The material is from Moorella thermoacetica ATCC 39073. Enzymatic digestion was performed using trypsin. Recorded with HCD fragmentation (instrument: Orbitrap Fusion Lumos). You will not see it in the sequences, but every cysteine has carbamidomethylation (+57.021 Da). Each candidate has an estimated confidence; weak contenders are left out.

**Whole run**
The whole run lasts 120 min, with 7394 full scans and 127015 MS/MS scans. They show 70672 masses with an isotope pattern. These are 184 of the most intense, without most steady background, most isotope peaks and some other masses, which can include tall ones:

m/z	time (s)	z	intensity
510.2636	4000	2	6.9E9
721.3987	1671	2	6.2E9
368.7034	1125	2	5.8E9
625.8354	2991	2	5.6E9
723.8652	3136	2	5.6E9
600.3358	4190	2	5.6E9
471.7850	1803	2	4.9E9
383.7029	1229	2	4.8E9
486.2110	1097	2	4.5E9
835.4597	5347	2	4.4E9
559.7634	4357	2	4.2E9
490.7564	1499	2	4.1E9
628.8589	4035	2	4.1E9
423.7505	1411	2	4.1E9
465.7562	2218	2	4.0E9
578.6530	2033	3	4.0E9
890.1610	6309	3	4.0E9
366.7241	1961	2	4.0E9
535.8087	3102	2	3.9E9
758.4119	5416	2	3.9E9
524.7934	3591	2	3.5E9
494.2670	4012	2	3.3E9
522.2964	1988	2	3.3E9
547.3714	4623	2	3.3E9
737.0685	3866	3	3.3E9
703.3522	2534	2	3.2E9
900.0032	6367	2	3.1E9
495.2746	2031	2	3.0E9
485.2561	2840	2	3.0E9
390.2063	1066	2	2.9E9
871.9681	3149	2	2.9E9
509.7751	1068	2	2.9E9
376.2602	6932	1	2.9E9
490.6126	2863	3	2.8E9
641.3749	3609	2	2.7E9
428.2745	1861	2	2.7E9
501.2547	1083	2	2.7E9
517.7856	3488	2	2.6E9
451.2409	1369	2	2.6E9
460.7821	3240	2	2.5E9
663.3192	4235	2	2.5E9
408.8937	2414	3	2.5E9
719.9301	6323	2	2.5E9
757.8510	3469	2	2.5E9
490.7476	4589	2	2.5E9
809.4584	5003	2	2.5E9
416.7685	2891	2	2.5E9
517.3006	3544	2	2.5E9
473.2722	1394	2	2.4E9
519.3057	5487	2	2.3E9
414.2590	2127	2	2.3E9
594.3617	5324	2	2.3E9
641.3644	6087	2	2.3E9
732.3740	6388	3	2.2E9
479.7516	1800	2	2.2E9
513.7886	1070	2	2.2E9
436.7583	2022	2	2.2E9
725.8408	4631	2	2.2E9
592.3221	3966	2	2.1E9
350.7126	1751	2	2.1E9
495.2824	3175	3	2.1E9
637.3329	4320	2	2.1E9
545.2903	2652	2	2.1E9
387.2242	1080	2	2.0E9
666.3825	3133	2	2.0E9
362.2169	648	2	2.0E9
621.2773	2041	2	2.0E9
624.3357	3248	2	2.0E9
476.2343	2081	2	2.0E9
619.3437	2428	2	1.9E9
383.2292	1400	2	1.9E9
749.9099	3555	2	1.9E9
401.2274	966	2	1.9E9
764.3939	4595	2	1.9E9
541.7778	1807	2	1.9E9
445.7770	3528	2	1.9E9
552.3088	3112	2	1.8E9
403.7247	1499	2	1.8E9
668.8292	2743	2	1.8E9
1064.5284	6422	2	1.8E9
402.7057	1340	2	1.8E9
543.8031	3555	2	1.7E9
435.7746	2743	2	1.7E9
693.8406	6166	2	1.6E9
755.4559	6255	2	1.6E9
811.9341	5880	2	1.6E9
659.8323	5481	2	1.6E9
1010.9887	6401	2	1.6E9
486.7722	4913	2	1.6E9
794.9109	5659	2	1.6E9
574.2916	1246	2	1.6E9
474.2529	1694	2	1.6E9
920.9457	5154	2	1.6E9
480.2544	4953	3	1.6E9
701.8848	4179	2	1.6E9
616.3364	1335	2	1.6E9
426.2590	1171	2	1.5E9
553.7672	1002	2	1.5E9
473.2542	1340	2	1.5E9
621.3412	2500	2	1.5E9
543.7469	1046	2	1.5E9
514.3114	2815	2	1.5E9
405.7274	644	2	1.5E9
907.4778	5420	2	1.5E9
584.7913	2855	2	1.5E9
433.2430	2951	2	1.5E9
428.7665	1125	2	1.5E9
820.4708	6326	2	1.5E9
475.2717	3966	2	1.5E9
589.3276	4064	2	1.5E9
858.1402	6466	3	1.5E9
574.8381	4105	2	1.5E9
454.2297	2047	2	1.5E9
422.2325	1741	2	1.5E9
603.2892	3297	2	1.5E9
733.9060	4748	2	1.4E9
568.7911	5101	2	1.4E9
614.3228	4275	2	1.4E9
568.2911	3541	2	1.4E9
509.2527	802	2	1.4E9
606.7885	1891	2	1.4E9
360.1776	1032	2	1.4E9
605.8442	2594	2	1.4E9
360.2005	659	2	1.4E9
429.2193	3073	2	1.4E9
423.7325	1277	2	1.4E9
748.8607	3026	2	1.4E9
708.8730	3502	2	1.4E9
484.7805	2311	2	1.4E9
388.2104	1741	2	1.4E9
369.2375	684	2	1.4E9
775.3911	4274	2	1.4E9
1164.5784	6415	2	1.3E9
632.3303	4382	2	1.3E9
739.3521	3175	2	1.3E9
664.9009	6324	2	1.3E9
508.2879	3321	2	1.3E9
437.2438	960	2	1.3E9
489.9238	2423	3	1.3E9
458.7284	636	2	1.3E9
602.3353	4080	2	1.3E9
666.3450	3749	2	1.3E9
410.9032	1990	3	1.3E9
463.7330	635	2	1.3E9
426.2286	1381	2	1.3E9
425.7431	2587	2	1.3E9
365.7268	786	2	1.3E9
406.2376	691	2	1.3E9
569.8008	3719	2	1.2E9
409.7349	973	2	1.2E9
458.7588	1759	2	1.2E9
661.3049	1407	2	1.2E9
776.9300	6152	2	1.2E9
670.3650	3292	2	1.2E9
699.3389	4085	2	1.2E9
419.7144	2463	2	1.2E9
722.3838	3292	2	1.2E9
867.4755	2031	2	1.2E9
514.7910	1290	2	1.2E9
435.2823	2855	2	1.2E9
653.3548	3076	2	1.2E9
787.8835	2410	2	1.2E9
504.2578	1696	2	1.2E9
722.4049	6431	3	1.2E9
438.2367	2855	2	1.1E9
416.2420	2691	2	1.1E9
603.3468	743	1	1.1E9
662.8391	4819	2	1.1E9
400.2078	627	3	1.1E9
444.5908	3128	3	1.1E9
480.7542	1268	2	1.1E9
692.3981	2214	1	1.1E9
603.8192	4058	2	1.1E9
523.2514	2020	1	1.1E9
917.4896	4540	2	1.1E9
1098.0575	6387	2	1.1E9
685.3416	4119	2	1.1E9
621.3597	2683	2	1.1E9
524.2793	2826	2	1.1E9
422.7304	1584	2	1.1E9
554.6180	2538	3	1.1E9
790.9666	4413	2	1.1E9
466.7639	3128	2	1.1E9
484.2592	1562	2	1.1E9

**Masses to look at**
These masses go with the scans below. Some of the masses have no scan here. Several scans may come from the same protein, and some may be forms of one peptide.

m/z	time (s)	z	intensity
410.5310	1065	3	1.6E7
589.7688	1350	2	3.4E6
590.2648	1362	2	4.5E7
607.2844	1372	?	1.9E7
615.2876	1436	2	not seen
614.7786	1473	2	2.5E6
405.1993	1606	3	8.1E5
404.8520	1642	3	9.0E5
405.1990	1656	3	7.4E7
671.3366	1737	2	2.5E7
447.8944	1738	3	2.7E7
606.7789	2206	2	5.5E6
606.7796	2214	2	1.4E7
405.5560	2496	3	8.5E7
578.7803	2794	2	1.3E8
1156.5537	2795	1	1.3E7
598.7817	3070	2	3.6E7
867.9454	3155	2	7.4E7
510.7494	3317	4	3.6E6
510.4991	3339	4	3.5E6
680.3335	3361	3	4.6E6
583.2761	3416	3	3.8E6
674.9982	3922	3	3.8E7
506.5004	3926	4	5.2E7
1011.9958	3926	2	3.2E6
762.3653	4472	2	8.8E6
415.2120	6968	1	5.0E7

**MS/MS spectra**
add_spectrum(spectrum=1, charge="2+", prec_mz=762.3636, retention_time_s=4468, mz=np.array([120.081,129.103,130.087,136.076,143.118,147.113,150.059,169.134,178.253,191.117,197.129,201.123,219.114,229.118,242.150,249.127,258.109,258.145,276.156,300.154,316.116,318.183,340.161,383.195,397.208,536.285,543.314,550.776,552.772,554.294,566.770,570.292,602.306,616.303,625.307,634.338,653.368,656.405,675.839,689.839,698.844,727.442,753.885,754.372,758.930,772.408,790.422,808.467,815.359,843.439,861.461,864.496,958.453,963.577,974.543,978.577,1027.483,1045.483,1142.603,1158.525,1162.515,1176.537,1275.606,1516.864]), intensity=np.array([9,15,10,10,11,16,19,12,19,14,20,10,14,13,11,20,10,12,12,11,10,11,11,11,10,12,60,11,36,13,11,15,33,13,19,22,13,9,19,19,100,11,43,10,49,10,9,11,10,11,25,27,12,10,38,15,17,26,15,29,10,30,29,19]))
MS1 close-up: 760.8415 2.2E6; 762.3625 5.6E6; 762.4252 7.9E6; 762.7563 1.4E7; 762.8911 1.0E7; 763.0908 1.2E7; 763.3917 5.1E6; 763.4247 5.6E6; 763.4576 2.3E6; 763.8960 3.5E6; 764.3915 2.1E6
Likeliest peptide: ISSAIYHADSMVVM (confidence 0.99)
Protein: 4Fe-4S ferredoxin, iron-sulfur binding protein (Moth_1109, Q2RJG6)
Labelled peaks:
- imm Y, 136.076
- y1, 150.059
- b2, 201.123
- y2, 249.127
- b7, 772.408
- b8, 843.439
- b9, 958.453
- b10-H2O, 1027.483
- b10, 1045.483
- b11-H2O, 1158.525
- b11, 1176.537
- b12, 1275.606

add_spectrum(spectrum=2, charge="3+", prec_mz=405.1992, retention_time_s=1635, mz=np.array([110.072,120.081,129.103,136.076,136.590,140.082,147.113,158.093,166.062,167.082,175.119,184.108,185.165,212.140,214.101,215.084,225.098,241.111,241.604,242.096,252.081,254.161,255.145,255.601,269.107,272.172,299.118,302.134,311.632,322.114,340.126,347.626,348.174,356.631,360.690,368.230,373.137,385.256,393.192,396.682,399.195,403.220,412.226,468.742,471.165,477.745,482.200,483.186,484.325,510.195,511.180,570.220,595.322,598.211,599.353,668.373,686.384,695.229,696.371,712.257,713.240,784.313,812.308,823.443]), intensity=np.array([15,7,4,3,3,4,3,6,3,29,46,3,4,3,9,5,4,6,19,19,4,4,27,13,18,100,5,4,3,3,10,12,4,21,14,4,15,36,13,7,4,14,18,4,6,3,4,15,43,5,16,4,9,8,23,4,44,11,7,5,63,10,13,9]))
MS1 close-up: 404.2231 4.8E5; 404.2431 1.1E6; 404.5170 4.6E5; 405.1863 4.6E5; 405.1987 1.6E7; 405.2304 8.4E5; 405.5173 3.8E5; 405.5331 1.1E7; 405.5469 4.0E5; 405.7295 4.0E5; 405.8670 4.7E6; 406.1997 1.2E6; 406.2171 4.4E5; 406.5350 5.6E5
Likeliest peptide: QMMHSDVLPR (confidence 0.99)
Protein: 4Fe-4S ferredoxin, iron-sulfur binding protein (Moth_1109, Q2RJG6)
Labelled peaks:
- imm H, 110.072
- y2^2, 136.590
- y1-NH3, 158.093
- y1, 175.119
- int HS, 225.098
- int MH-CO, 241.111
- b2-H2O, 242.096
- y2-H2O, 254.161
- y2-NH3, 255.145
- b4-H2O^2, 255.601
- int MH, 269.107
- y2, 272.172
- b5-H2O^2, 299.118
- int SDV, 302.134
- int HSD-H2O, 322.114
- int HSD, 340.126
- b6-H2O^2, 356.631
- y3-NH3, 368.230
- b3-H2O, 373.137
- y3, 385.256
- p-H2O^3, 399.195
- y7-H2O^2, 403.220
- y7^2, 412.226
- y8-H2O^2, 468.742
- int MHSD, 471.165
- y8^2, 477.745
- y4, 484.325
- b4-H2O, 510.195
- b4-NH3, 511.180
- b5-NH3, 598.211
- y5, 599.353
- y6-H2O, 668.373
- y6, 686.384
- b6-H2O, 712.257
- b6-NH3, 713.240
- b7-NH3, 812.308
- y7, 823.443

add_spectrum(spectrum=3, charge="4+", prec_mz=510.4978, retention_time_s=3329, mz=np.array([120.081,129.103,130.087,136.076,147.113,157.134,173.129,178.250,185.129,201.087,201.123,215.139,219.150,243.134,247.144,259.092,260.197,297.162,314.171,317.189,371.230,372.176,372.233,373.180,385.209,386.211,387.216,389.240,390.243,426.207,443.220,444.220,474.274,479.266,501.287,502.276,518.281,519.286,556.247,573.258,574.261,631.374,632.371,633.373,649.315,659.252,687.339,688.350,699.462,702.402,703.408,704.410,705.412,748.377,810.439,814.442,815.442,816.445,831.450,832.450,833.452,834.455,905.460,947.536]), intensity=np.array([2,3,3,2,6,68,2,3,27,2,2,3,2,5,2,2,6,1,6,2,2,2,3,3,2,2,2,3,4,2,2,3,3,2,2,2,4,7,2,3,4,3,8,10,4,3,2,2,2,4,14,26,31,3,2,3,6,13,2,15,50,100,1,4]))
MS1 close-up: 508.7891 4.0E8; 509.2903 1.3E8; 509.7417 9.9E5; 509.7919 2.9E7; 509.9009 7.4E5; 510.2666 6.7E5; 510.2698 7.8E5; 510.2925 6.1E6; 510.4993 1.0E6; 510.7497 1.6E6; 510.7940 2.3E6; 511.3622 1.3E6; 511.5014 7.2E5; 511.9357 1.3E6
Likeliest peptide: ISSAIYHADSM[+15.9949]VVMSHFK (confidence 0.90)
Protein: 4Fe-4S ferredoxin, iron-sulfur binding protein (Moth_1109, Q2RJG6)
Labelled peaks:
- imm F, 120.081
- y1-H2O, 129.103
- y1-NH3, 130.087
- imm Y, 136.076
- y1, 147.113
- a2, 173.129
- b2, 201.123
- y4, 518.281
- y5, 649.315
- y6, 748.377

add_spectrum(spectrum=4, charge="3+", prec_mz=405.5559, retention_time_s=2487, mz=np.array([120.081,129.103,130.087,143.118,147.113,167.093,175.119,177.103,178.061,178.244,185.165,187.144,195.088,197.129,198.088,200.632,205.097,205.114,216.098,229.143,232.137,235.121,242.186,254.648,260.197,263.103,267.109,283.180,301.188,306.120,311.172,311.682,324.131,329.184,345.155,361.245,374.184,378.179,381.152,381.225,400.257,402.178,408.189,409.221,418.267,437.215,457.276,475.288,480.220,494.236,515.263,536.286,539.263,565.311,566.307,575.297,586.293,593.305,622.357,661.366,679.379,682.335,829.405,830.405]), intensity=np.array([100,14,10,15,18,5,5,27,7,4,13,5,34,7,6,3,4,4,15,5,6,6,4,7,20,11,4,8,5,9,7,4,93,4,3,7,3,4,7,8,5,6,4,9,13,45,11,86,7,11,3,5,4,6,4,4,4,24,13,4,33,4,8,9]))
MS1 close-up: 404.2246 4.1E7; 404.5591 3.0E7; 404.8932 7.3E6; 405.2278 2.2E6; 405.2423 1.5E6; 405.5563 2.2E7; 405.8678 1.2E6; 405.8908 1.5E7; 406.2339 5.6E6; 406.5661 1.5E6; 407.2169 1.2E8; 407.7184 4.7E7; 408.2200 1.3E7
Likeliest peptide: GHELVGFGGTLK (confidence 0.99)
Protein: 4Fe-4S ferredoxin, iron-sulfur binding protein (Moth_1109, Q2RJG6)
Labelled peaks:
- imm F, 120.081
- y1-H2O, 129.103
- y1-NH3, 130.087
- y1, 147.113
- a2, 167.093
- int GF-CO, 177.103
- b2, 195.088
- int GGT-H2O, 198.088
- y4-H2O^2, 200.632
- int GF, 205.097
- int GGT, 216.098
- y5-H2O^2, 229.143
- y2-H2O, 242.186
- y2, 260.197
- int HE, 267.109
- b3-H2O, 306.120
- y6^2, 311.682
- b3, 324.131
- int GGTL, 329.184
- y3, 361.245
- y4-H2O, 400.257
- a4, 409.221
- y4, 418.267
- b4, 437.215
- y5-H2O, 457.276
- y5, 475.288
- b5, 536.286
- a6, 565.311
- b6-H2O, 575.297
- b6, 593.305
- y6, 622.357
- y7-H2O, 661.366
- y7, 679.379

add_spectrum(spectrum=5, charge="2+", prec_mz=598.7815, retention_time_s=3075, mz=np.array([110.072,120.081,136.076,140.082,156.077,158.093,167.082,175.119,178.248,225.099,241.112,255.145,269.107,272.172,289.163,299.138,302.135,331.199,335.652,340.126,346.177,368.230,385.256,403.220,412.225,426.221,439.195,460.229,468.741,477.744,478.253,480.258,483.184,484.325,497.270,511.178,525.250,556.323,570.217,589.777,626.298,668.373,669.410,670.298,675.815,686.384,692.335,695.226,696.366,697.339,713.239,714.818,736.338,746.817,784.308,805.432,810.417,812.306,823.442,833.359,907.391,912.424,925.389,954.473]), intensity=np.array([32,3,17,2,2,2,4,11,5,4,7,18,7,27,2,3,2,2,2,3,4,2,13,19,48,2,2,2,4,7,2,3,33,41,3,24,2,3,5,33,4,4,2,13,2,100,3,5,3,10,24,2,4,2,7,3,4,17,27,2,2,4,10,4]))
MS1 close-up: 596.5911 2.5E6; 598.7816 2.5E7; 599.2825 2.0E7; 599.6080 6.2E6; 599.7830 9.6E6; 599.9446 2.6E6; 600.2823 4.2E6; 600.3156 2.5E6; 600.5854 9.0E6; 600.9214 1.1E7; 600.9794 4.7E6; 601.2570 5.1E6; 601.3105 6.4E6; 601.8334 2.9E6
Compared with scan 2, the neutral mass is about 17.03 Da lighter. Recurring here: scan 2's y1, y2, y3, y4, y6, y7, y7^2 and y8^2.
Likeliest peptide: [-17.0265]-QMMHSDVLPR (confidence 0.99)
Protein: 4Fe-4S ferredoxin, iron-sulfur binding protein (Moth_1109, Q2RJG6)
Labelled peaks:
- imm H, 110.072
- y1-NH3, 158.093
- y1, 175.119
- int HS, 225.099
- int MH-CO, 241.112
- y2-NH3, 255.145
- int MH, 269.107
- y2, 272.172
- int SDV, 302.135
- int HSD, 340.126
- y3-NH3, 368.230
- y3, 385.256
- y7-H2O^2, 403.220
- y7^2, 412.225
- int HSDV, 439.195
- y8-H2O^2, 468.741
- y8^2, 477.744
- a4, 483.184
- y4, 484.325
- b4, 511.178
- p-H2O^2, 589.777
- y6-H2O, 668.373
- y6, 686.384
- b6-H2O, 695.226
- b6, 713.239
- a7, 784.308
- y7-H2O, 805.432
- b7, 812.306
- y7, 823.442
- b8, 925.389

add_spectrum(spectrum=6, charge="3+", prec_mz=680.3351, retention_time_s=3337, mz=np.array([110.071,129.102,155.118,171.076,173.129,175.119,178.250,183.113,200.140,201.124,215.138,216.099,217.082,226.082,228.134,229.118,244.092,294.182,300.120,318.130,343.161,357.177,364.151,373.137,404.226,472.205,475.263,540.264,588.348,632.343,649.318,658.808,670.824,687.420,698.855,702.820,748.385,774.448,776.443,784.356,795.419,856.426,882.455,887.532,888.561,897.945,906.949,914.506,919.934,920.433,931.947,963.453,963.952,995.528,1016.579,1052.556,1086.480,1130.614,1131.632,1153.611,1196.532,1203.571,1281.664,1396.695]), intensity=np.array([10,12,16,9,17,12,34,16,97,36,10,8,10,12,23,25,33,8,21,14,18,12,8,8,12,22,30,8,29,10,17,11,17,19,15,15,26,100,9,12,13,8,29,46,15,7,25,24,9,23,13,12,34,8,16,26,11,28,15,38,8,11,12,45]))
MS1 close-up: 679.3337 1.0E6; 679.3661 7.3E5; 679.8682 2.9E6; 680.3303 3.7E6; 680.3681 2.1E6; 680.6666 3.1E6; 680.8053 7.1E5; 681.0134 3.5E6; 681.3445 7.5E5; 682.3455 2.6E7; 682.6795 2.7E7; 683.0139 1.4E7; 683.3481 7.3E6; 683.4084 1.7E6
Same neutral mass as scan 3, at another charge and at about the same time. Shared peaks include that scan's b2, y5 and y6.
Likeliest peptide: ISSAIYHADSM[+15.9949]VVMSHFK (confidence 0.90)
Protein: 4Fe-4S ferredoxin, iron-sulfur binding protein (Moth_1109, Q2RJG6)
Labelled peaks:
- imm H, 110.071
- y1-H2O, 129.102
- a2, 173.129
- b2-H2O, 183.113
- b2, 201.124
- y2, 294.182
- y5, 649.318
- y12-CH4SO^2, 670.824
- y12^2, 702.820
- y6, 748.385
- y13^2, 784.356
- y16^2, 919.934
- y17^2, 963.453
- y10, 1196.532
Further peaks fit a co-eluting peptide: VENEISVLATQR, 2+, precursor 679.87. Ions: y1 175.119, b2 229.118, b3 343.161, y3 404.226, b4 472.205, y4 475.263, y5 588.348, y6 687.420, y7 774.448, y8 887.532, y9 1016.579, y10 1130.614

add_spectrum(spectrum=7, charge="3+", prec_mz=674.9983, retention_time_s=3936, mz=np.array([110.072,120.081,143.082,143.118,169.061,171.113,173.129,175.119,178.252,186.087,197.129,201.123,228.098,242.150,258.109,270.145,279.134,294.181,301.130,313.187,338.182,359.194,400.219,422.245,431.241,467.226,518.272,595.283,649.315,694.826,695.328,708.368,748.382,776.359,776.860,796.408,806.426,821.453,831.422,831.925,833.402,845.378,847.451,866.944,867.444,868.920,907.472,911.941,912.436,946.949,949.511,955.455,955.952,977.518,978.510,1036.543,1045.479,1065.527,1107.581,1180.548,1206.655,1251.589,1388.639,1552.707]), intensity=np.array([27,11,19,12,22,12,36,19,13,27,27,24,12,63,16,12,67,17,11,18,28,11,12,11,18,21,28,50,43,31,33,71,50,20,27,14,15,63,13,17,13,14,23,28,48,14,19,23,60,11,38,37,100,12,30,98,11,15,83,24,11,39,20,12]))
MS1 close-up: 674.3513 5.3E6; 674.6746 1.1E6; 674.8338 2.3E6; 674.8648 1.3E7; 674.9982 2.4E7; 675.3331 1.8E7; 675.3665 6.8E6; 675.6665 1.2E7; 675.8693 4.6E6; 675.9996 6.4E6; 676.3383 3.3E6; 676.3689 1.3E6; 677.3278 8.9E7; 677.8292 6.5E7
Compared with scan 3, this peptide measures about 15.99 Da lighter. Recurring here: scan 3's b2, y4, y5 and y6.
Likeliest peptide: ISSAIYHADSMVVMSHFK (confidence 0.99)
Protein: 4Fe-4S ferredoxin, iron-sulfur binding protein (Moth_1109, Q2RJG6)
Labelled peaks:
- imm H, 110.072
- imm F, 120.081
- a2, 173.129
- b2, 201.123
- b3-H2O, 270.145
- y2, 294.181
- b4, 359.194
- y3, 431.241
- y4, 518.272
- y5, 649.315
- y12^2, 694.826
- y12^2 13C, 695.328
- y6, 748.382
- y13^2, 776.359
- y13^2 13C, 776.860
- y7, 847.451
- y16^2, 911.941
- y17-NH3^2, 946.949
- y17^2, 955.455
- y9, 1065.527
- y10, 1180.548
- y11, 1251.589
- y12, 1388.639

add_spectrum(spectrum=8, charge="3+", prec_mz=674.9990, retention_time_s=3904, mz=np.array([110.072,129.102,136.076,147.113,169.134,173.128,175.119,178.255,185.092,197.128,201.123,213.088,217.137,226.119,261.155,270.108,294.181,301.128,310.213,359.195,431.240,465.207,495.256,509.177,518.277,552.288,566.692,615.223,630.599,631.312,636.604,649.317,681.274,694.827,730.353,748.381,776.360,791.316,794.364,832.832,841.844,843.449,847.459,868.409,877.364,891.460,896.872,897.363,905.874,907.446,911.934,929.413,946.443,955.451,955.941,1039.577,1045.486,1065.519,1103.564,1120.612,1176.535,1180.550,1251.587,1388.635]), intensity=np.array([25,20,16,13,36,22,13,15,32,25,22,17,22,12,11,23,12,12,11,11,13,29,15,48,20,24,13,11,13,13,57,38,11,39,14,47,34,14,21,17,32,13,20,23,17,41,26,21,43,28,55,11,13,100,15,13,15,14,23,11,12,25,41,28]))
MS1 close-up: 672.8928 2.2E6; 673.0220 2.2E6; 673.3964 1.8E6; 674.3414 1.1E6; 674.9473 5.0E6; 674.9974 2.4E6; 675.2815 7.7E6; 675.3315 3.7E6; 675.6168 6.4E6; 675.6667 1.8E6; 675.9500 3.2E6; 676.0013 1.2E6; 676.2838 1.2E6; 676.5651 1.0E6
The same precursor as scan 7. Shared peaks include that scan's y9, y10, y11, y12, y12^2, y13^2, y16^2 and y17^2.
Likeliest peptide: ISSAIYHADSMVVMSHFK (confidence 0.99)
Protein: 4Fe-4S ferredoxin, iron-sulfur binding protein (Moth_1109, Q2RJG6)
Labelled peaks:
- imm H, 110.072
- y1-H2O, 129.102
- imm Y, 136.076
- y1, 147.113
- a2, 173.128
- b2, 201.123
- y2, 294.181
- int YH, 301.128
- b4, 359.195
- y3, 431.240
- y4, 518.277
- y5-H2O, 631.312
- y5, 649.317
- y12^2, 694.827
- y6, 748.381
- y13^2, 776.360
- y7, 847.459
- y15^2, 868.409
- y16^2, 911.934
- y17-H2O^2, 946.443
- y17^2, 955.451
- b10, 1045.486
- y9, 1065.519
- b11, 1176.535
- y10, 1180.550
- y11, 1251.587
- y12, 1388.635

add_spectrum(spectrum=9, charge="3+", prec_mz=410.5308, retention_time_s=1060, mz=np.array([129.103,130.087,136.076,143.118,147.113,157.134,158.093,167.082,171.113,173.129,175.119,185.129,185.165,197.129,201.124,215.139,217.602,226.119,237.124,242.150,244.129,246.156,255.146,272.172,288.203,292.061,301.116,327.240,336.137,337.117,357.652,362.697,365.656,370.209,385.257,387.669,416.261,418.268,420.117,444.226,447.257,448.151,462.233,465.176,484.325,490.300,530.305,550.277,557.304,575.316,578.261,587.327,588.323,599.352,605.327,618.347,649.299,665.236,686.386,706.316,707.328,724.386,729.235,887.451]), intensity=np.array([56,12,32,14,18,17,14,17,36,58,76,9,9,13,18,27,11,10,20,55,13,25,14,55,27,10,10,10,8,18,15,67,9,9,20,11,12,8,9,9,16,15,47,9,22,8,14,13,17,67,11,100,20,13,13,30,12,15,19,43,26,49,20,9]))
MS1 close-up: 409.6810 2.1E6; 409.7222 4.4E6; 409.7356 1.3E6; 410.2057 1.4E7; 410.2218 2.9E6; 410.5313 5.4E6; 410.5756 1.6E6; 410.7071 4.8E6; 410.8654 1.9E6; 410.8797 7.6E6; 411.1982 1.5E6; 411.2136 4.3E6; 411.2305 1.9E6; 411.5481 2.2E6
Relative to scan 2, this peptide measures about 15.99 Da heavier. The peaks in common include scan 2's y1, y2, y3, y4, y5 and y6.
Likeliest peptide: QMM[+15.9949]HSDVLPR (confidence 0.60) / QM[+15.9949]MHSDVLPR (confidence 0.40)
The peaks do not settle the modification site.
Protein: 4Fe-4S ferredoxin, iron-sulfur binding protein (Moth_1109, Q2RJG6)
Labelled peaks, taking the likeliest candidate:
- y1-NH3, 158.093
- y1, 175.119
- y2-NH3, 255.146
- y2, 272.172
- y3, 385.257
- y4, 484.325
- y5, 599.352
- y6, 686.386
- b6-NH3, 729.235
Further peaks fit a co-eluting peptide: LETYHGNLQR, 3+, precursor 410.88. Ions: y3 416.261, y4 530.305, y5 587.327, y6 724.386, y7 887.451

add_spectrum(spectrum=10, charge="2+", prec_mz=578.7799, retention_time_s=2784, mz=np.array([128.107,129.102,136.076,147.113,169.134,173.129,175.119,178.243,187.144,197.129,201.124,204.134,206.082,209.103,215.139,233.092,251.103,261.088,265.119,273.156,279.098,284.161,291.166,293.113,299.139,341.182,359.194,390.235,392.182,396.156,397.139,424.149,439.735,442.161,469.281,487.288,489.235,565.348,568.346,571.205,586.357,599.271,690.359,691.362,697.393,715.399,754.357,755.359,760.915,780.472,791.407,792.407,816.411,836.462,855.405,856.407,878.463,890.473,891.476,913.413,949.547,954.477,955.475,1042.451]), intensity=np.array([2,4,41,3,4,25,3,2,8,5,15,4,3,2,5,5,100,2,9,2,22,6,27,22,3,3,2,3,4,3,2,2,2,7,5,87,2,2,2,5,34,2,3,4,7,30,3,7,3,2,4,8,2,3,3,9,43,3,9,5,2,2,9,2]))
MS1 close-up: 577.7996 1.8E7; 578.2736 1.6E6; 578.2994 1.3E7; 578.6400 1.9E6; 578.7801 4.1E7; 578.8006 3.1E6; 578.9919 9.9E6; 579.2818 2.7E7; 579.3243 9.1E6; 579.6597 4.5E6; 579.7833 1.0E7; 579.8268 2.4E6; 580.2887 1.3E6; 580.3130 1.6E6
Likeliest peptide: DYYEVPVSGK (confidence 0.99)
Protein: 4Fe-4S ferredoxin, iron-sulfur binding protein (Moth_1109, Q2RJG6)
Labelled peaks:
- y1-H2O, 129.102
- imm Y, 136.076
- y1, 147.113
- int VP-CO, 169.134
- int VP, 197.129
- y2, 204.134
- a2, 251.103
- b2-H2O, 261.088
- int YE-CO, 265.119
- y3-H2O, 273.156
- b2, 279.098
- int PVS, 284.161
- y3, 291.166
- int YE, 293.113
- int PVSG, 341.182
- y4, 390.235
- int YEV, 392.182
- b3-H2O, 424.149
- y8^2, 439.735
- b3, 442.161
- y5-H2O, 469.281
- y5, 487.288
- int YEVP, 489.235
- y6-H2O, 568.346
- b4, 571.205
- y6, 586.357
- y7-H2O, 697.393
- y7, 715.399
- y8, 878.463

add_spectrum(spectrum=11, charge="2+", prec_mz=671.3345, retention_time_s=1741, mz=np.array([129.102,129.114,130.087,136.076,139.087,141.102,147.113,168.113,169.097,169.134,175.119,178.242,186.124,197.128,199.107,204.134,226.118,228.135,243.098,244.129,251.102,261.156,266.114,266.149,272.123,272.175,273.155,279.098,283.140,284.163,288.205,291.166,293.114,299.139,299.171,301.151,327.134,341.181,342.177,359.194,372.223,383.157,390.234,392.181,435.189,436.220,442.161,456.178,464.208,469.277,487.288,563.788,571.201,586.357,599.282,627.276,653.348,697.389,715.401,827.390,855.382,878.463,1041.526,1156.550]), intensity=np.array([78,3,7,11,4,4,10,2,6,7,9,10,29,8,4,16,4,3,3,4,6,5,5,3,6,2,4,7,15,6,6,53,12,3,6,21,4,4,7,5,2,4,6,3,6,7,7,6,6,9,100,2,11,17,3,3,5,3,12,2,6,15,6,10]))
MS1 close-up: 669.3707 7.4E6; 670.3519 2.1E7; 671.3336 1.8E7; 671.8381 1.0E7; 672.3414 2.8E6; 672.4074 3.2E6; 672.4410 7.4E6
Relative to scan 10, the neutral mass is about 185.11 Da heavier. Recurring here: scan 10's y1, y2, y3, y4, y5, y6, y7 and y8. Moved by the same mass: scan 10's b3 to 627.276 (b5 here).
Likeliest peptide: GKDYYEVPVSGK (confidence 0.90)
Protein: 4Fe-4S ferredoxin, iron-sulfur binding protein (Moth_1109, Q2RJG6)
Labelled peaks:
- y1-H2O, 129.102
- y1-NH3, 130.087
- imm Y, 136.076
- y1, 147.113
- b2-H2O, 168.113
- b2-NH3, 169.097
- int VP-CO, 169.134
- b2, 186.124
- int VP, 197.128
- y2, 204.134
- int KD, 244.129
- int DY-CO, 251.102
- a3, 273.155
- int DY, 279.098
- b3-H2O, 283.140
- y3, 291.166
- int YE, 293.114
- int YY-CO, 299.139
- b3, 301.151
- int YY, 327.134
- int PVSG, 341.181
- y4-H2O, 372.223
- y4, 390.234
- int YEV, 392.181
- int DYY, 442.161
- int YYE, 456.178
- y5-H2O, 469.277
- y5, 487.288
- int DYYE, 571.201
- y6, 586.357
- a5, 599.282
- b5, 627.276
- y7-H2O, 697.389
- y7, 715.401
- a7, 827.390
- b7, 855.382
- y8, 878.463
- y9, 1041.526
- y10, 1156.550

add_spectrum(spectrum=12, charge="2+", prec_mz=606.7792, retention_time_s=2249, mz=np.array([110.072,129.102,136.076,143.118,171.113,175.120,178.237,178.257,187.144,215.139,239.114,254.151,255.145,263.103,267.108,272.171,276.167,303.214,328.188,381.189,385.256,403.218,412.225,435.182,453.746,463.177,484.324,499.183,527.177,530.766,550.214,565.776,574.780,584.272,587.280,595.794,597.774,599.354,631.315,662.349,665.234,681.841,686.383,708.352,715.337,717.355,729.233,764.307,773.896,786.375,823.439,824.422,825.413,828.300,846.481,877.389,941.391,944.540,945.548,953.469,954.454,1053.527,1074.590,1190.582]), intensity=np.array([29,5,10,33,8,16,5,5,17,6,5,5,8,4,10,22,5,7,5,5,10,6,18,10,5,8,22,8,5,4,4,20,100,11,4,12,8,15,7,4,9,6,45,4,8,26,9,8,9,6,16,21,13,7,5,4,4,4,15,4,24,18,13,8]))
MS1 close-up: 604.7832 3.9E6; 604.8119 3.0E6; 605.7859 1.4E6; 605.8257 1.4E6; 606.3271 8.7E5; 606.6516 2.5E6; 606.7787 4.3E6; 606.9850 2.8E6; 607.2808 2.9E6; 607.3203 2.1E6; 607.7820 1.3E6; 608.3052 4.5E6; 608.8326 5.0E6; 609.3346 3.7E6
Against scan 5, the neutral mass is about 16.00 Da heavier. Shared peaks include that scan's y1, y2, y3, y4, y6, y7 and y7^2. Shifted by that mass: scan 5's b4 to 527.177, b6 to 729.233, b7 to 828.300, b8 to 941.391.
Likeliest peptide: [-17.0265]-QMM[+15.9949]HSDVLPR (confidence 0.70) / [-17.0265]-QM[+15.9949]MHSDVLPR (confidence 0.30)
The peaks do not settle the modification site.
Protein: 4Fe-4S ferredoxin, iron-sulfur binding protein (Moth_1109, Q2RJG6)
Labelled peaks, taking the likeliest candidate:
- imm H, 110.072
- y1, 175.120
- y2-NH3, 255.145
- y2, 272.171
- int DVL, 328.188
- y3, 385.256
- y7-H2O^2, 403.218
- y7^2, 412.225
- b4-CH4SO, 463.177
- y4, 484.324
- a4, 499.183
- b4, 527.177
- p-CH4SO^2, 574.780
- p-H2O^2, 597.774
- y5, 599.354
- b6-CH4SO, 665.234
- y6, 686.383
- b6, 729.233
- b7-CH4SO, 764.307
- y7, 823.439
- b7, 828.300
- b8-CH4SO, 877.389
- b8, 941.391
Further peaks fit a co-eluting peptide: GITIATAHVEYETEKR, 3+, precursor 606.65. Ions: b2 171.113, y2 303.214, y5 662.349, y6 825.413, y7 954.454, y8 1053.527, y9 1190.582

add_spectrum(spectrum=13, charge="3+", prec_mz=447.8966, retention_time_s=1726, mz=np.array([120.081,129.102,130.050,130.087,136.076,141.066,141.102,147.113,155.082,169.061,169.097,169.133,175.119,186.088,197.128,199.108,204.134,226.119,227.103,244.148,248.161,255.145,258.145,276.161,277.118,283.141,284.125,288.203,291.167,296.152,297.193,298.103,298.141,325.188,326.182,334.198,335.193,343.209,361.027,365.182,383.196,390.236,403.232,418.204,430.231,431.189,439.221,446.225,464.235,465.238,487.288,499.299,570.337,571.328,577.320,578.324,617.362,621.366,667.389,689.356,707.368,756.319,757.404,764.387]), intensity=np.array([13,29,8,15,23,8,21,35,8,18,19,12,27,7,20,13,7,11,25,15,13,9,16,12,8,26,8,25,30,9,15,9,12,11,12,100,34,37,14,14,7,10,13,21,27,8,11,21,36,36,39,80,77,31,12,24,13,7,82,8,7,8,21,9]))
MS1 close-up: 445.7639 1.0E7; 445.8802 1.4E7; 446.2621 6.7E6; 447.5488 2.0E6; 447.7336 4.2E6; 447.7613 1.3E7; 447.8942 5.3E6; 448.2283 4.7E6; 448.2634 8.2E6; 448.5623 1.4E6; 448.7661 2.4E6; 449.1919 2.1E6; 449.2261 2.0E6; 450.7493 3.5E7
The same neutral mass as scan 11, in a different charge state and at about the same time. The peaks in common include that scan's y1, y2, y3, y4 and y5.
Likeliest peptide: GKDYYEVPVSGK (confidence 0.99)
Protein: 4Fe-4S ferredoxin, iron-sulfur binding protein (Moth_1109, Q2RJG6)
Labelled peaks:
- y1-H2O, 129.102
- y1-NH3, 130.087
- imm Y, 136.076
- y1, 147.113
- b2-NH3, 169.097
- y2, 204.134
- y5^2, 244.148
- b3-H2O, 283.141
- b3-NH3, 284.125
- y3, 291.167
- y4, 390.236
- y5, 487.288
- b6, 756.319
Further peaks fit a co-eluting peptide: GGLPAGVPAR, 2+, precursor 447.76. Ions: y1 175.119, b4 325.188, y3 343.209, y5 499.299, y6 570.337, y7 667.389

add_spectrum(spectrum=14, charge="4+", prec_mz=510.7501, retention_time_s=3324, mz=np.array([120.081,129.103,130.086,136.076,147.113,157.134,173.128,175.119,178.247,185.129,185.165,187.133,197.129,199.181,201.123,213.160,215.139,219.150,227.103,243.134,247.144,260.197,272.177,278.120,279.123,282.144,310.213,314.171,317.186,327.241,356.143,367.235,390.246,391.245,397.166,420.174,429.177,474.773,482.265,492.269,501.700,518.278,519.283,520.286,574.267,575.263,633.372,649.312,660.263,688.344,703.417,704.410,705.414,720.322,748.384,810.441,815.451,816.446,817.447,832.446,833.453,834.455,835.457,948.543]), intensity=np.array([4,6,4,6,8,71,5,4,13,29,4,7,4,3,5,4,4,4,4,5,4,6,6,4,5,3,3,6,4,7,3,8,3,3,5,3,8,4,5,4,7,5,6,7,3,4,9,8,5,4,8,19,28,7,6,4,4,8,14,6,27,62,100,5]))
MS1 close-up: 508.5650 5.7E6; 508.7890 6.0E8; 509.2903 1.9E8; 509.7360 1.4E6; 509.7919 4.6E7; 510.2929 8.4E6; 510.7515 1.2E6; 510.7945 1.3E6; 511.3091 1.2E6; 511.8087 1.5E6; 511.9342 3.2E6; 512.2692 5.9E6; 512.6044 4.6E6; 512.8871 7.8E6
Likeliest peptide: ISSAIYHADSM[+15.9949]VVMSHFK selected as M+1 (confidence 0.85) / another sequence or form (confidence 0.15)
Protein: 4Fe-4S ferredoxin, iron-sulfur binding protein (Moth_1109, Q2RJG6)
Labelled peaks:
- imm F, 120.081
- y1-H2O, 129.103
- y1-NH3, 130.086
- imm Y, 136.076
- y1, 147.113
- a2, 173.128
- b2, 201.123
- y4, 518.278
- y4 13C, 519.283
- y5, 649.312
- y6, 748.384

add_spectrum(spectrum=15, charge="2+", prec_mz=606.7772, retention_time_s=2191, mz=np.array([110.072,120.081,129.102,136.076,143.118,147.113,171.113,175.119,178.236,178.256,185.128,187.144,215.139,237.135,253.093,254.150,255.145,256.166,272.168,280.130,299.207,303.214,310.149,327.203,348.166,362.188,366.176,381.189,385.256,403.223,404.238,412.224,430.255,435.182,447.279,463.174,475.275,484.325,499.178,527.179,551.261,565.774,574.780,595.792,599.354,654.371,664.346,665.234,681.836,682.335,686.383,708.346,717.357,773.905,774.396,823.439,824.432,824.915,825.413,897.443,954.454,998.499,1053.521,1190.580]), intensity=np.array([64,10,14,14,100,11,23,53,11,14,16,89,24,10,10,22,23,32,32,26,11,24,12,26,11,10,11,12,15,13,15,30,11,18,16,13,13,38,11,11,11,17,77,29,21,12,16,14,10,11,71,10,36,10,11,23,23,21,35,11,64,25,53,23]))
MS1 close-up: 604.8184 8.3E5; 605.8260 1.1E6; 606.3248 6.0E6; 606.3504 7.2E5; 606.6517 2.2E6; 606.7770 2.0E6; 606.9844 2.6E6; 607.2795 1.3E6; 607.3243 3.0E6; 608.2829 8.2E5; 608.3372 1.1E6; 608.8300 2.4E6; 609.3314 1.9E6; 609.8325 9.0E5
Against scan 5, this peptide measures about 15.99 Da heavier. Shared peaks include scan 5's y1, y2, y3, y4, y6, y7 and y7^2. Shifted by that mass: scan 5's b4 to 527.179.
Likeliest peptide: [-17.0265]-QMM[+15.9949]HSDVLPR (confidence 0.85) / [-17.0265]-QM[+15.9949]MHSDVLPR (confidence 0.15)
The peaks do not settle the modification site.
Protein: 4Fe-4S ferredoxin, iron-sulfur binding protein (Moth_1109, Q2RJG6)
Labelled peaks, taking the likeliest candidate:
- imm H, 110.072
- y1, 175.119
- y2-NH3, 255.145
- y2, 272.168
- y3, 385.256
- y7-H2O^2, 403.223
- y7^2, 412.224
- b4-CH4SO, 463.174
- y4, 484.325
- a4, 499.178
- b4, 527.179
- y9^2, 551.261
- p-CH4SO^2, 574.780
- y5, 599.354
- b6-CH4SO, 665.234
- y6, 686.383
- y7, 823.439
Further peaks fit a co-eluting peptide: GITIATAHVEYETEKR, 3+, precursor 606.65. Ions: b2 171.113, y2 303.214, y6 825.413, y7 954.454, y8 1053.521, y9 1190.580

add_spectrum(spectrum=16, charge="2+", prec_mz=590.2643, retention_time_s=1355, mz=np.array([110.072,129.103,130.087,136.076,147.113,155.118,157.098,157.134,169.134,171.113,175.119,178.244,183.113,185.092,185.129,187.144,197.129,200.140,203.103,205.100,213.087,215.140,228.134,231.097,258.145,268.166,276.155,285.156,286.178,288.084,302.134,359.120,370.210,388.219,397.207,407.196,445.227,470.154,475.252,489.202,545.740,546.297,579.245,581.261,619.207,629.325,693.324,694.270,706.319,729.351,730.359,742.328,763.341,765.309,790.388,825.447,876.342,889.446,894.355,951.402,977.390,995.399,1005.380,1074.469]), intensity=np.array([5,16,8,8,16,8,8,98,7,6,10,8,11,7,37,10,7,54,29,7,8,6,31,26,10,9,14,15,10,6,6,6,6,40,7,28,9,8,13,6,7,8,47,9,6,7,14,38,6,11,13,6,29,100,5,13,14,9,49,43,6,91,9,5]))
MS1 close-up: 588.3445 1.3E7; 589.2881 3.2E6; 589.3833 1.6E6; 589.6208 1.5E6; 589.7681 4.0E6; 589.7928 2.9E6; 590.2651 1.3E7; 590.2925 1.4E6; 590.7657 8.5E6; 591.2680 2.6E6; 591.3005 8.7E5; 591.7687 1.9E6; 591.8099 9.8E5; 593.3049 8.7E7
Likeliest peptide: NLGMGCASPSGK selected as M+1 (confidence 0.90)
Protein: 4Fe-4S ferredoxin, iron-sulfur binding protein (Moth_1109, Q2RJG6)
Labelled peaks:
- y1-H2O, 129.103
- y1-NH3, 130.087
- y1, 147.113
- a2, 200.140
- b2, 228.134
- b3, 285.156
- y4-H2O, 370.210
- y4, 388.219
- y5, 475.252
- p-NH3^2, 581.261
- y7, 706.319
- y8, 763.341
- y10, 951.402

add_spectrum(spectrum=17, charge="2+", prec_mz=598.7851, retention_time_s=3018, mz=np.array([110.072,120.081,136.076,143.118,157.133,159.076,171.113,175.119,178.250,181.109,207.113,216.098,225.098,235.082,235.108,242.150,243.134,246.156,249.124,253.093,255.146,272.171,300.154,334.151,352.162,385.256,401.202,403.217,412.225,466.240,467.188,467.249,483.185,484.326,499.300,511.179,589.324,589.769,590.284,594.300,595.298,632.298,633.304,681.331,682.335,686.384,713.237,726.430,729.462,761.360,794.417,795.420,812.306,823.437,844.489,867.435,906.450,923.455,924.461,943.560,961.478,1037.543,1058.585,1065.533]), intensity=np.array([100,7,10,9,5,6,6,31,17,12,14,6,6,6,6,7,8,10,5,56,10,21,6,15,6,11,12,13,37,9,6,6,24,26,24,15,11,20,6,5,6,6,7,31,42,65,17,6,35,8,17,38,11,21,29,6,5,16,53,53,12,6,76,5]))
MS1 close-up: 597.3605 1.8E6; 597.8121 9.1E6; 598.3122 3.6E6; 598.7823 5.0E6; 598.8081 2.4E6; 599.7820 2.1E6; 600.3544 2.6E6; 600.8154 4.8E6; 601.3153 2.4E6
The same precursor as scan 5. The peaks in common include that scan's b7, y1, y2, y3, y4, y6, y7 and y7^2.
Likeliest peptide: [-17.0265]-QMMHSDVLPR (confidence 0.90)
Protein: 4Fe-4S ferredoxin, iron-sulfur binding protein (Moth_1109, Q2RJG6)
Labelled peaks:
- imm H, 110.072
- y1, 175.119
- y2-NH3, 255.146
- y2, 272.171
- y3, 385.256
- y7-H2O^2, 403.217
- y7^2, 412.225
- a4, 483.185
- y4, 484.326
- b4, 511.179
- p-H2O^2, 589.769
- y6, 686.384
- b6, 713.237
- b7, 812.306
- y7, 823.437
Further peaks fit a co-eluting peptide: TGIEISQGFSR, 2+, precursor 597.81. Ions: b2 159.076, b4 401.202, y4 466.240, y5 594.300, y6 681.331, y7 794.417, y8 923.455

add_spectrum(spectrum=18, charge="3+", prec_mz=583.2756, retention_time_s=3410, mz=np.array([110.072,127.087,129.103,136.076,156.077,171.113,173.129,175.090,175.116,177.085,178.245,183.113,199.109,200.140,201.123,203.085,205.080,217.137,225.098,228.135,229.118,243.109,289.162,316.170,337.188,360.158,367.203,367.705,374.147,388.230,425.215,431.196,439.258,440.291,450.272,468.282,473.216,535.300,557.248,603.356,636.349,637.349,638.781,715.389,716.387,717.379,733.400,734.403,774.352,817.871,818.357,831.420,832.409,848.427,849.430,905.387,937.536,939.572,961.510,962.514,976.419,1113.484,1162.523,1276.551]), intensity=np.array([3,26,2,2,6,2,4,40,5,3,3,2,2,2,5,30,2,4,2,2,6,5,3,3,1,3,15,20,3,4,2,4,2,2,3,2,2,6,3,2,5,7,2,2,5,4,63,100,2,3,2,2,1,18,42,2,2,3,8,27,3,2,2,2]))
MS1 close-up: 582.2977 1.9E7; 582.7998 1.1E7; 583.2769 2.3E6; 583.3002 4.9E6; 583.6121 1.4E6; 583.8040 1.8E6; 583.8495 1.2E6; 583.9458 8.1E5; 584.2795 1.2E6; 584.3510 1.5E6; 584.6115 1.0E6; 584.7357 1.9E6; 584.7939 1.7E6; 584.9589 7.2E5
Compared with scan 1, the neutral mass is about 224.09 Da heavier. The peaks in common include scan 1's b2. Moved by the same mass: that scan's y1 to 374.147 (y3 here), y2 to 473.216 (y4 here).
Likeliest peptide: ISSAIYHADSMVVMSH (confidence 0.90)
Protein: 4Fe-4S ferredoxin, iron-sulfur binding protein (Moth_1109, Q2RJG6)
Labelled peaks:
- imm H, 110.072
- imm Y, 136.076
- y1, 156.077
- a2, 173.129
- b2-H2O, 183.113
- b2, 201.123
- y2-H2O, 225.098
- y2, 243.109
- y3, 374.147
- y4, 473.216
- y10^2, 557.248
- y11^2, 638.781
- y14^2, 774.352
- y15^2, 817.871
- y8, 905.387
- y9, 976.419
- y10, 1113.484
- y11, 1276.551

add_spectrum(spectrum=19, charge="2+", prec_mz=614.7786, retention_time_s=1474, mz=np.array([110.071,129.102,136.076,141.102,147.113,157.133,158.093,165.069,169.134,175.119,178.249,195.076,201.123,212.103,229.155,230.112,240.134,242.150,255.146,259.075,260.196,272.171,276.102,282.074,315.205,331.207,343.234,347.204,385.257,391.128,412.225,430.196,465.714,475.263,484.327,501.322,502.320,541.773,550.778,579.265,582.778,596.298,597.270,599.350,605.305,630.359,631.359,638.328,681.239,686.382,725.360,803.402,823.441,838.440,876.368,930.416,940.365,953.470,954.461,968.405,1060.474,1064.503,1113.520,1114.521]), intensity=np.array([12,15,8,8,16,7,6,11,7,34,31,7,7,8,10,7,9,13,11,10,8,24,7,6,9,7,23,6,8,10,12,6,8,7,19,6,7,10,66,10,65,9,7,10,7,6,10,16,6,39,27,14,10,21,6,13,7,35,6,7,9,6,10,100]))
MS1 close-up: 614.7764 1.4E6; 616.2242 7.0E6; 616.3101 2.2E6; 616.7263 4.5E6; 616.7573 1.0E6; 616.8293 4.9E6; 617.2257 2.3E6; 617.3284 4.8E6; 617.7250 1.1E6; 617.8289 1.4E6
Against scan 15, the neutral mass is about 16.00 Da heavier. The peaks in common include that scan's y1, y2, y3, y4, y5, y6, y7 and y7^2.
Likeliest peptide: [-17.0265]-QM[+15.9949]M[+15.9949]HSDVLPR (confidence 0.99)
Protein: 4Fe-4S ferredoxin, iron-sulfur binding protein (Moth_1109, Q2RJG6)
Labelled peaks:
- imm H, 110.071
- y1-NH3, 158.093
- y1, 175.119
- b2-CH4SO, 195.076
- y2-NH3, 255.146
- b2, 259.075
- y2, 272.171
- y3, 385.257
- y7^2, 412.225
- y4, 484.327
- p-CH4SO^2, 582.778
- y5, 599.350
- y6, 686.382
- y7, 823.441
- b8-NH3, 940.365
Further peaks fit a co-eluting peptide: M[+15.9949]QDLSYQATR, 2+, precursor 614.79. Ions: b2 276.102, y3 347.204, b3 391.128, y4 475.263, y5 638.328, y6 725.360, y7 838.440, y8 953.470

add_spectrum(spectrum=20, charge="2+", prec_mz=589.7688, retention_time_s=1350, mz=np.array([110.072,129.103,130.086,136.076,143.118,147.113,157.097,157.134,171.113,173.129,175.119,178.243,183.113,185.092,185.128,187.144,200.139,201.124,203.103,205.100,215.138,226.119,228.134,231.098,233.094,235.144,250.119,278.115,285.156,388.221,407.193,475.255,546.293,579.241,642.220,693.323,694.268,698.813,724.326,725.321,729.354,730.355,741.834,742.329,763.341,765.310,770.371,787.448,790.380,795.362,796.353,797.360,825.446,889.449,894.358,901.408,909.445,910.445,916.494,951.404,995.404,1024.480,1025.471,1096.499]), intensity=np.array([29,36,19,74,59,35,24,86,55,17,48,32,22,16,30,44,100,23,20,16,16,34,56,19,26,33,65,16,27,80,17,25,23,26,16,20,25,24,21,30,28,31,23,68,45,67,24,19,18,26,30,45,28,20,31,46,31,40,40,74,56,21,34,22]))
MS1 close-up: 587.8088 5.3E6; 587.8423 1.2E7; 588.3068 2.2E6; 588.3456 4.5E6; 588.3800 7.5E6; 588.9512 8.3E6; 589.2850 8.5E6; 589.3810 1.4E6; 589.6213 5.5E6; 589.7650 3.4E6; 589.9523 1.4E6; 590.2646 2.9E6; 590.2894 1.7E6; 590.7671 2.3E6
Likeliest peptide: NLGMGCASPSGK (confidence 0.99)
Protein: 4Fe-4S ferredoxin, iron-sulfur binding protein (Moth_1109, Q2RJG6)
Labelled peaks:
- y1-H2O, 129.103
- y1-NH3, 130.086
- y1, 147.113
- a2, 200.139
- b2, 228.134
- b3, 285.156
- y4, 388.221
- y5, 475.255
- y6, 546.293
- y8, 763.341
- y10, 951.404

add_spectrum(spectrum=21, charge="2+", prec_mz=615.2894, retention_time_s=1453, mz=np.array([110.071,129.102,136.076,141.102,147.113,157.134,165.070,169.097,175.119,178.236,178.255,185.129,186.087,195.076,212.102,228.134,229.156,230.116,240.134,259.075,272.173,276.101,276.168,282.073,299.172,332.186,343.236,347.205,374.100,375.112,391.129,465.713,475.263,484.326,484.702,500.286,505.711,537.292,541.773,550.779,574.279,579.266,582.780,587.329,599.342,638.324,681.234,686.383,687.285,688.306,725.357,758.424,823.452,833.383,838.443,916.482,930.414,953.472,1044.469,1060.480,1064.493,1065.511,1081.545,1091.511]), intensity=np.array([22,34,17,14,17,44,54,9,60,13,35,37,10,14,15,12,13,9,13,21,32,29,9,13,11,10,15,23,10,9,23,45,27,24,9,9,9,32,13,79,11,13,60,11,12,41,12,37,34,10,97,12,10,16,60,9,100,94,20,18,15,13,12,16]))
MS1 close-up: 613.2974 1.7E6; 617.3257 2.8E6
Compared with scan 19, the neutral mass is about 1.02 Da heavier. Shared peaks include scan 19's y1, y2, y4, y5, y6 and y7.
Likeliest peptide: QM[+15.9949]MHSDVLPR (confidence 0.85) / another sequence or form (confidence 0.15)
Protein: 4Fe-4S ferredoxin, iron-sulfur binding protein (Moth_1109, Q2RJG6)
Labelled peaks:
- imm H, 110.071
- y1, 175.119
- b2-CH4SO, 212.102
- b2-NH3, 259.075
- y2, 272.173
- b2, 276.101
- y4, 484.326
- y5, 599.342
- y6, 686.383
- y7, 823.452
Further peaks fit a co-eluting peptide: M[+15.9949]QDLSYQATR, 2+, precursor 614.79. Ions: y2 276.168, y3 347.205, b3 391.129, y4 475.263, y5 638.324, y6 725.357, y7 838.443, y8 953.472

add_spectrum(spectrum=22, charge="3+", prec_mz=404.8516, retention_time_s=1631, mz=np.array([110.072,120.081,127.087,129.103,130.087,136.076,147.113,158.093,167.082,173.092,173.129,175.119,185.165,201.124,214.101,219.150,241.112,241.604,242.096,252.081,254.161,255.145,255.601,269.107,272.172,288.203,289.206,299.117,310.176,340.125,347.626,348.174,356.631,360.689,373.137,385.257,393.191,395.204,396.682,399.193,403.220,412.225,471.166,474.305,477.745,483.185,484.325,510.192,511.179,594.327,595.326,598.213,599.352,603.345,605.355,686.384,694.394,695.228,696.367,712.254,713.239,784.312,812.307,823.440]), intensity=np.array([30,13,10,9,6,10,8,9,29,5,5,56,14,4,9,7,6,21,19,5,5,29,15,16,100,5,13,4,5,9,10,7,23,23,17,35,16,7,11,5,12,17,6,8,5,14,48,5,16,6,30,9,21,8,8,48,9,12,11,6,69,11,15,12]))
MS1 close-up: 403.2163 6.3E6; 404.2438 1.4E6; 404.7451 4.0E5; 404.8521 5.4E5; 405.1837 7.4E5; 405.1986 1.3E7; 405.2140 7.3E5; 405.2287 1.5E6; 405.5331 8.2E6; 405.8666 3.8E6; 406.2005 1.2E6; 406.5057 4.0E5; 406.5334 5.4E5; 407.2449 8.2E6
Same neutral mass as scan 15, in a different charge state, but 9 min earlier. A modification may sit on another residue here, which would move the fragments between the two sites. Shared peaks include that scan's y1, y2, y3, y4, y5, y6, y7 and y7^2.
Likeliest peptide: [-17.0265]-QM[+15.9949]MHSDVLPR (confidence 0.60) / [-17.0265]-QMM[+15.9949]HSDVLPR (confidence 0.30)
The peaks do not settle the modification site.
Protein: 4Fe-4S ferredoxin, iron-sulfur binding protein (Moth_1109, Q2RJG6)
Labelled peaks, taking the likeliest candidate:
- imm H, 110.072
- y1-NH3, 158.093
- y1, 175.119
- int MH-CO, 241.112
- y2-H2O, 254.161
- y2-NH3, 255.145
- int MH, 269.107
- y2, 272.172
- int HSD, 340.125
- y3, 385.257
- y7-H2O^2, 403.220
- y7^2, 412.225
- int MHSD, 471.166
- y8^2, 477.745
- y4, 484.325
- y5, 599.352
- y6, 686.384
- y7, 823.440

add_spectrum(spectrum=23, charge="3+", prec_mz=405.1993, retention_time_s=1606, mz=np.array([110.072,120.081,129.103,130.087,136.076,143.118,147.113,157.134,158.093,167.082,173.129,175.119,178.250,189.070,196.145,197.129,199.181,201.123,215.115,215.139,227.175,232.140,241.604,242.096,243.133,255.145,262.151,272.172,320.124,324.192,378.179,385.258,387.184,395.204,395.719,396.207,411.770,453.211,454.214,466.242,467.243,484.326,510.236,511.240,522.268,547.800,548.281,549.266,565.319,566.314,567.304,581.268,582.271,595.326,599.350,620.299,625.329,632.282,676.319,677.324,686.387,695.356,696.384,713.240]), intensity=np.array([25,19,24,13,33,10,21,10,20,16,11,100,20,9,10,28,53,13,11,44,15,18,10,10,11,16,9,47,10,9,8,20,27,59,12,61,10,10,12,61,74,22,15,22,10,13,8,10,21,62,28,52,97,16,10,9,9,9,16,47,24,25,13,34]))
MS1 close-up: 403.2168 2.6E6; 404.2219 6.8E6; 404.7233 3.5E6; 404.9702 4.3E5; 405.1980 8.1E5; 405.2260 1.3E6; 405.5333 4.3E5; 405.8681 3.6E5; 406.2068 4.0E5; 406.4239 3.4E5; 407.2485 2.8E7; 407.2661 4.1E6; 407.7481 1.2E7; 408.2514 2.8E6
Same precursor as scan 2 and at about the same time. Recurring here: scan 2's y1, y2, y3, y4, y5 and y6.
Likeliest peptide: QMMHSDVLPR (confidence 0.99)
Protein: 4Fe-4S ferredoxin, iron-sulfur binding protein (Moth_1109, Q2RJG6)
Labelled peaks:
- imm H, 110.072
- y1-NH3, 158.093
- y1, 175.119
- b2-H2O, 242.096
- y2-NH3, 255.145
- y2, 272.172
- y3, 385.258
- y4, 484.326
- b9-H2O^2, 511.240
- y5, 599.350
- y6, 686.387
- b6-NH3, 713.240

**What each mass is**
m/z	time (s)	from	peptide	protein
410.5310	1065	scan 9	QMM[+15.9949]HSDVLPR (site uncertain)	4Fe-4S ferredoxin, iron-sulfur binding protein (Q2RJG6)
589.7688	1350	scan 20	NLGMGCASPSGK	4Fe-4S ferredoxin, iron-sulfur binding protein (Q2RJG6)
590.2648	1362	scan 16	NLGMGCASPSGK selected as M+1	4Fe-4S ferredoxin, iron-sulfur binding protein (Q2RJG6)
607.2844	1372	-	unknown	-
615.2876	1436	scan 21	QM[+15.9949]MHSDVLPR	4Fe-4S ferredoxin, iron-sulfur binding protein (Q2RJG6)
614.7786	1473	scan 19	[-17.0265]-QM[+15.9949]M[+15.9949]HSDVLPR	4Fe-4S ferredoxin, iron-sulfur binding protein (Q2RJG6)
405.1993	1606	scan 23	QMMHSDVLPR	4Fe-4S ferredoxin, iron-sulfur binding protein (Q2RJG6)
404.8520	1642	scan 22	[-17.0265]-QM[+15.9949]MHSDVLPR (site uncertain)	4Fe-4S ferredoxin, iron-sulfur binding protein (Q2RJG6)
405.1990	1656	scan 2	QMMHSDVLPR	4Fe-4S ferredoxin, iron-sulfur binding protein (Q2RJG6)
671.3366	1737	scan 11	GKDYYEVPVSGK	4Fe-4S ferredoxin, iron-sulfur binding protein (Q2RJG6)
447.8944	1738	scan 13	GKDYYEVPVSGK	4Fe-4S ferredoxin, iron-sulfur binding protein (Q2RJG6)
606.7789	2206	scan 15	[-17.0265]-QMM[+15.9949]HSDVLPR (site uncertain)	4Fe-4S ferredoxin, iron-sulfur binding protein (Q2RJG6)
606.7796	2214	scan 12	[-17.0265]-QMM[+15.9949]HSDVLPR (site uncertain)	4Fe-4S ferredoxin, iron-sulfur binding protein (Q2RJG6)
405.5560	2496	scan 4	GHELVGFGGTLK	4Fe-4S ferredoxin, iron-sulfur binding protein (Q2RJG6)
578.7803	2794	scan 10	DYYEVPVSGK	4Fe-4S ferredoxin, iron-sulfur binding protein (Q2RJG6)
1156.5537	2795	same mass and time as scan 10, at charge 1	DYYEVPVSGK	4Fe-4S ferredoxin, iron-sulfur binding protein (Q2RJG6)
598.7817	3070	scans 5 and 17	[-17.0265]-QMMHSDVLPR	4Fe-4S ferredoxin, iron-sulfur binding protein (Q2RJG6)
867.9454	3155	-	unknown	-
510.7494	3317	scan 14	ISSAIYHADSM[+15.9949]VVMSHFK selected as M+1	4Fe-4S ferredoxin, iron-sulfur binding protein (Q2RJG6)
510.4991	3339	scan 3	ISSAIYHADSM[+15.9949]VVMSHFK	4Fe-4S ferredoxin, iron-sulfur binding protein (Q2RJG6)
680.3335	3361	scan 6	ISSAIYHADSM[+15.9949]VVMSHFK	4Fe-4S ferredoxin, iron-sulfur binding protein (Q2RJG6)
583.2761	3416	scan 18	ISSAIYHADSMVVMSH	4Fe-4S ferredoxin, iron-sulfur binding protein (Q2RJG6)
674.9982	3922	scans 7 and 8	ISSAIYHADSMVVMSHFK	4Fe-4S ferredoxin, iron-sulfur binding protein (Q2RJG6)
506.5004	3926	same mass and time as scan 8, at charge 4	ISSAIYHADSMVVMSHFK	4Fe-4S ferredoxin, iron-sulfur binding protein (Q2RJG6)
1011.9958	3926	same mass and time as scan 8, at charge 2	ISSAIYHADSMVVMSHFK	4Fe-4S ferredoxin, iron-sulfur binding protein (Q2RJG6)
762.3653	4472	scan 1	ISSAIYHADSMVVM	4Fe-4S ferredoxin, iron-sulfur binding protein (Q2RJG6)
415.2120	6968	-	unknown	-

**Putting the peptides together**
- Scans 1, 2, 3, 4, 5, 6, 7, 8, 9, 10, 11, 12, 13, 14, 15, 16, 17, 18, 19, 20, 21, 22 and 23: 8 peptides of 4Fe-4S ferredoxin, iron-sulfur binding protein (Moth_1109, Q2RJG6). These scans cover residues 120-131 and 138-189 of its 365 residues.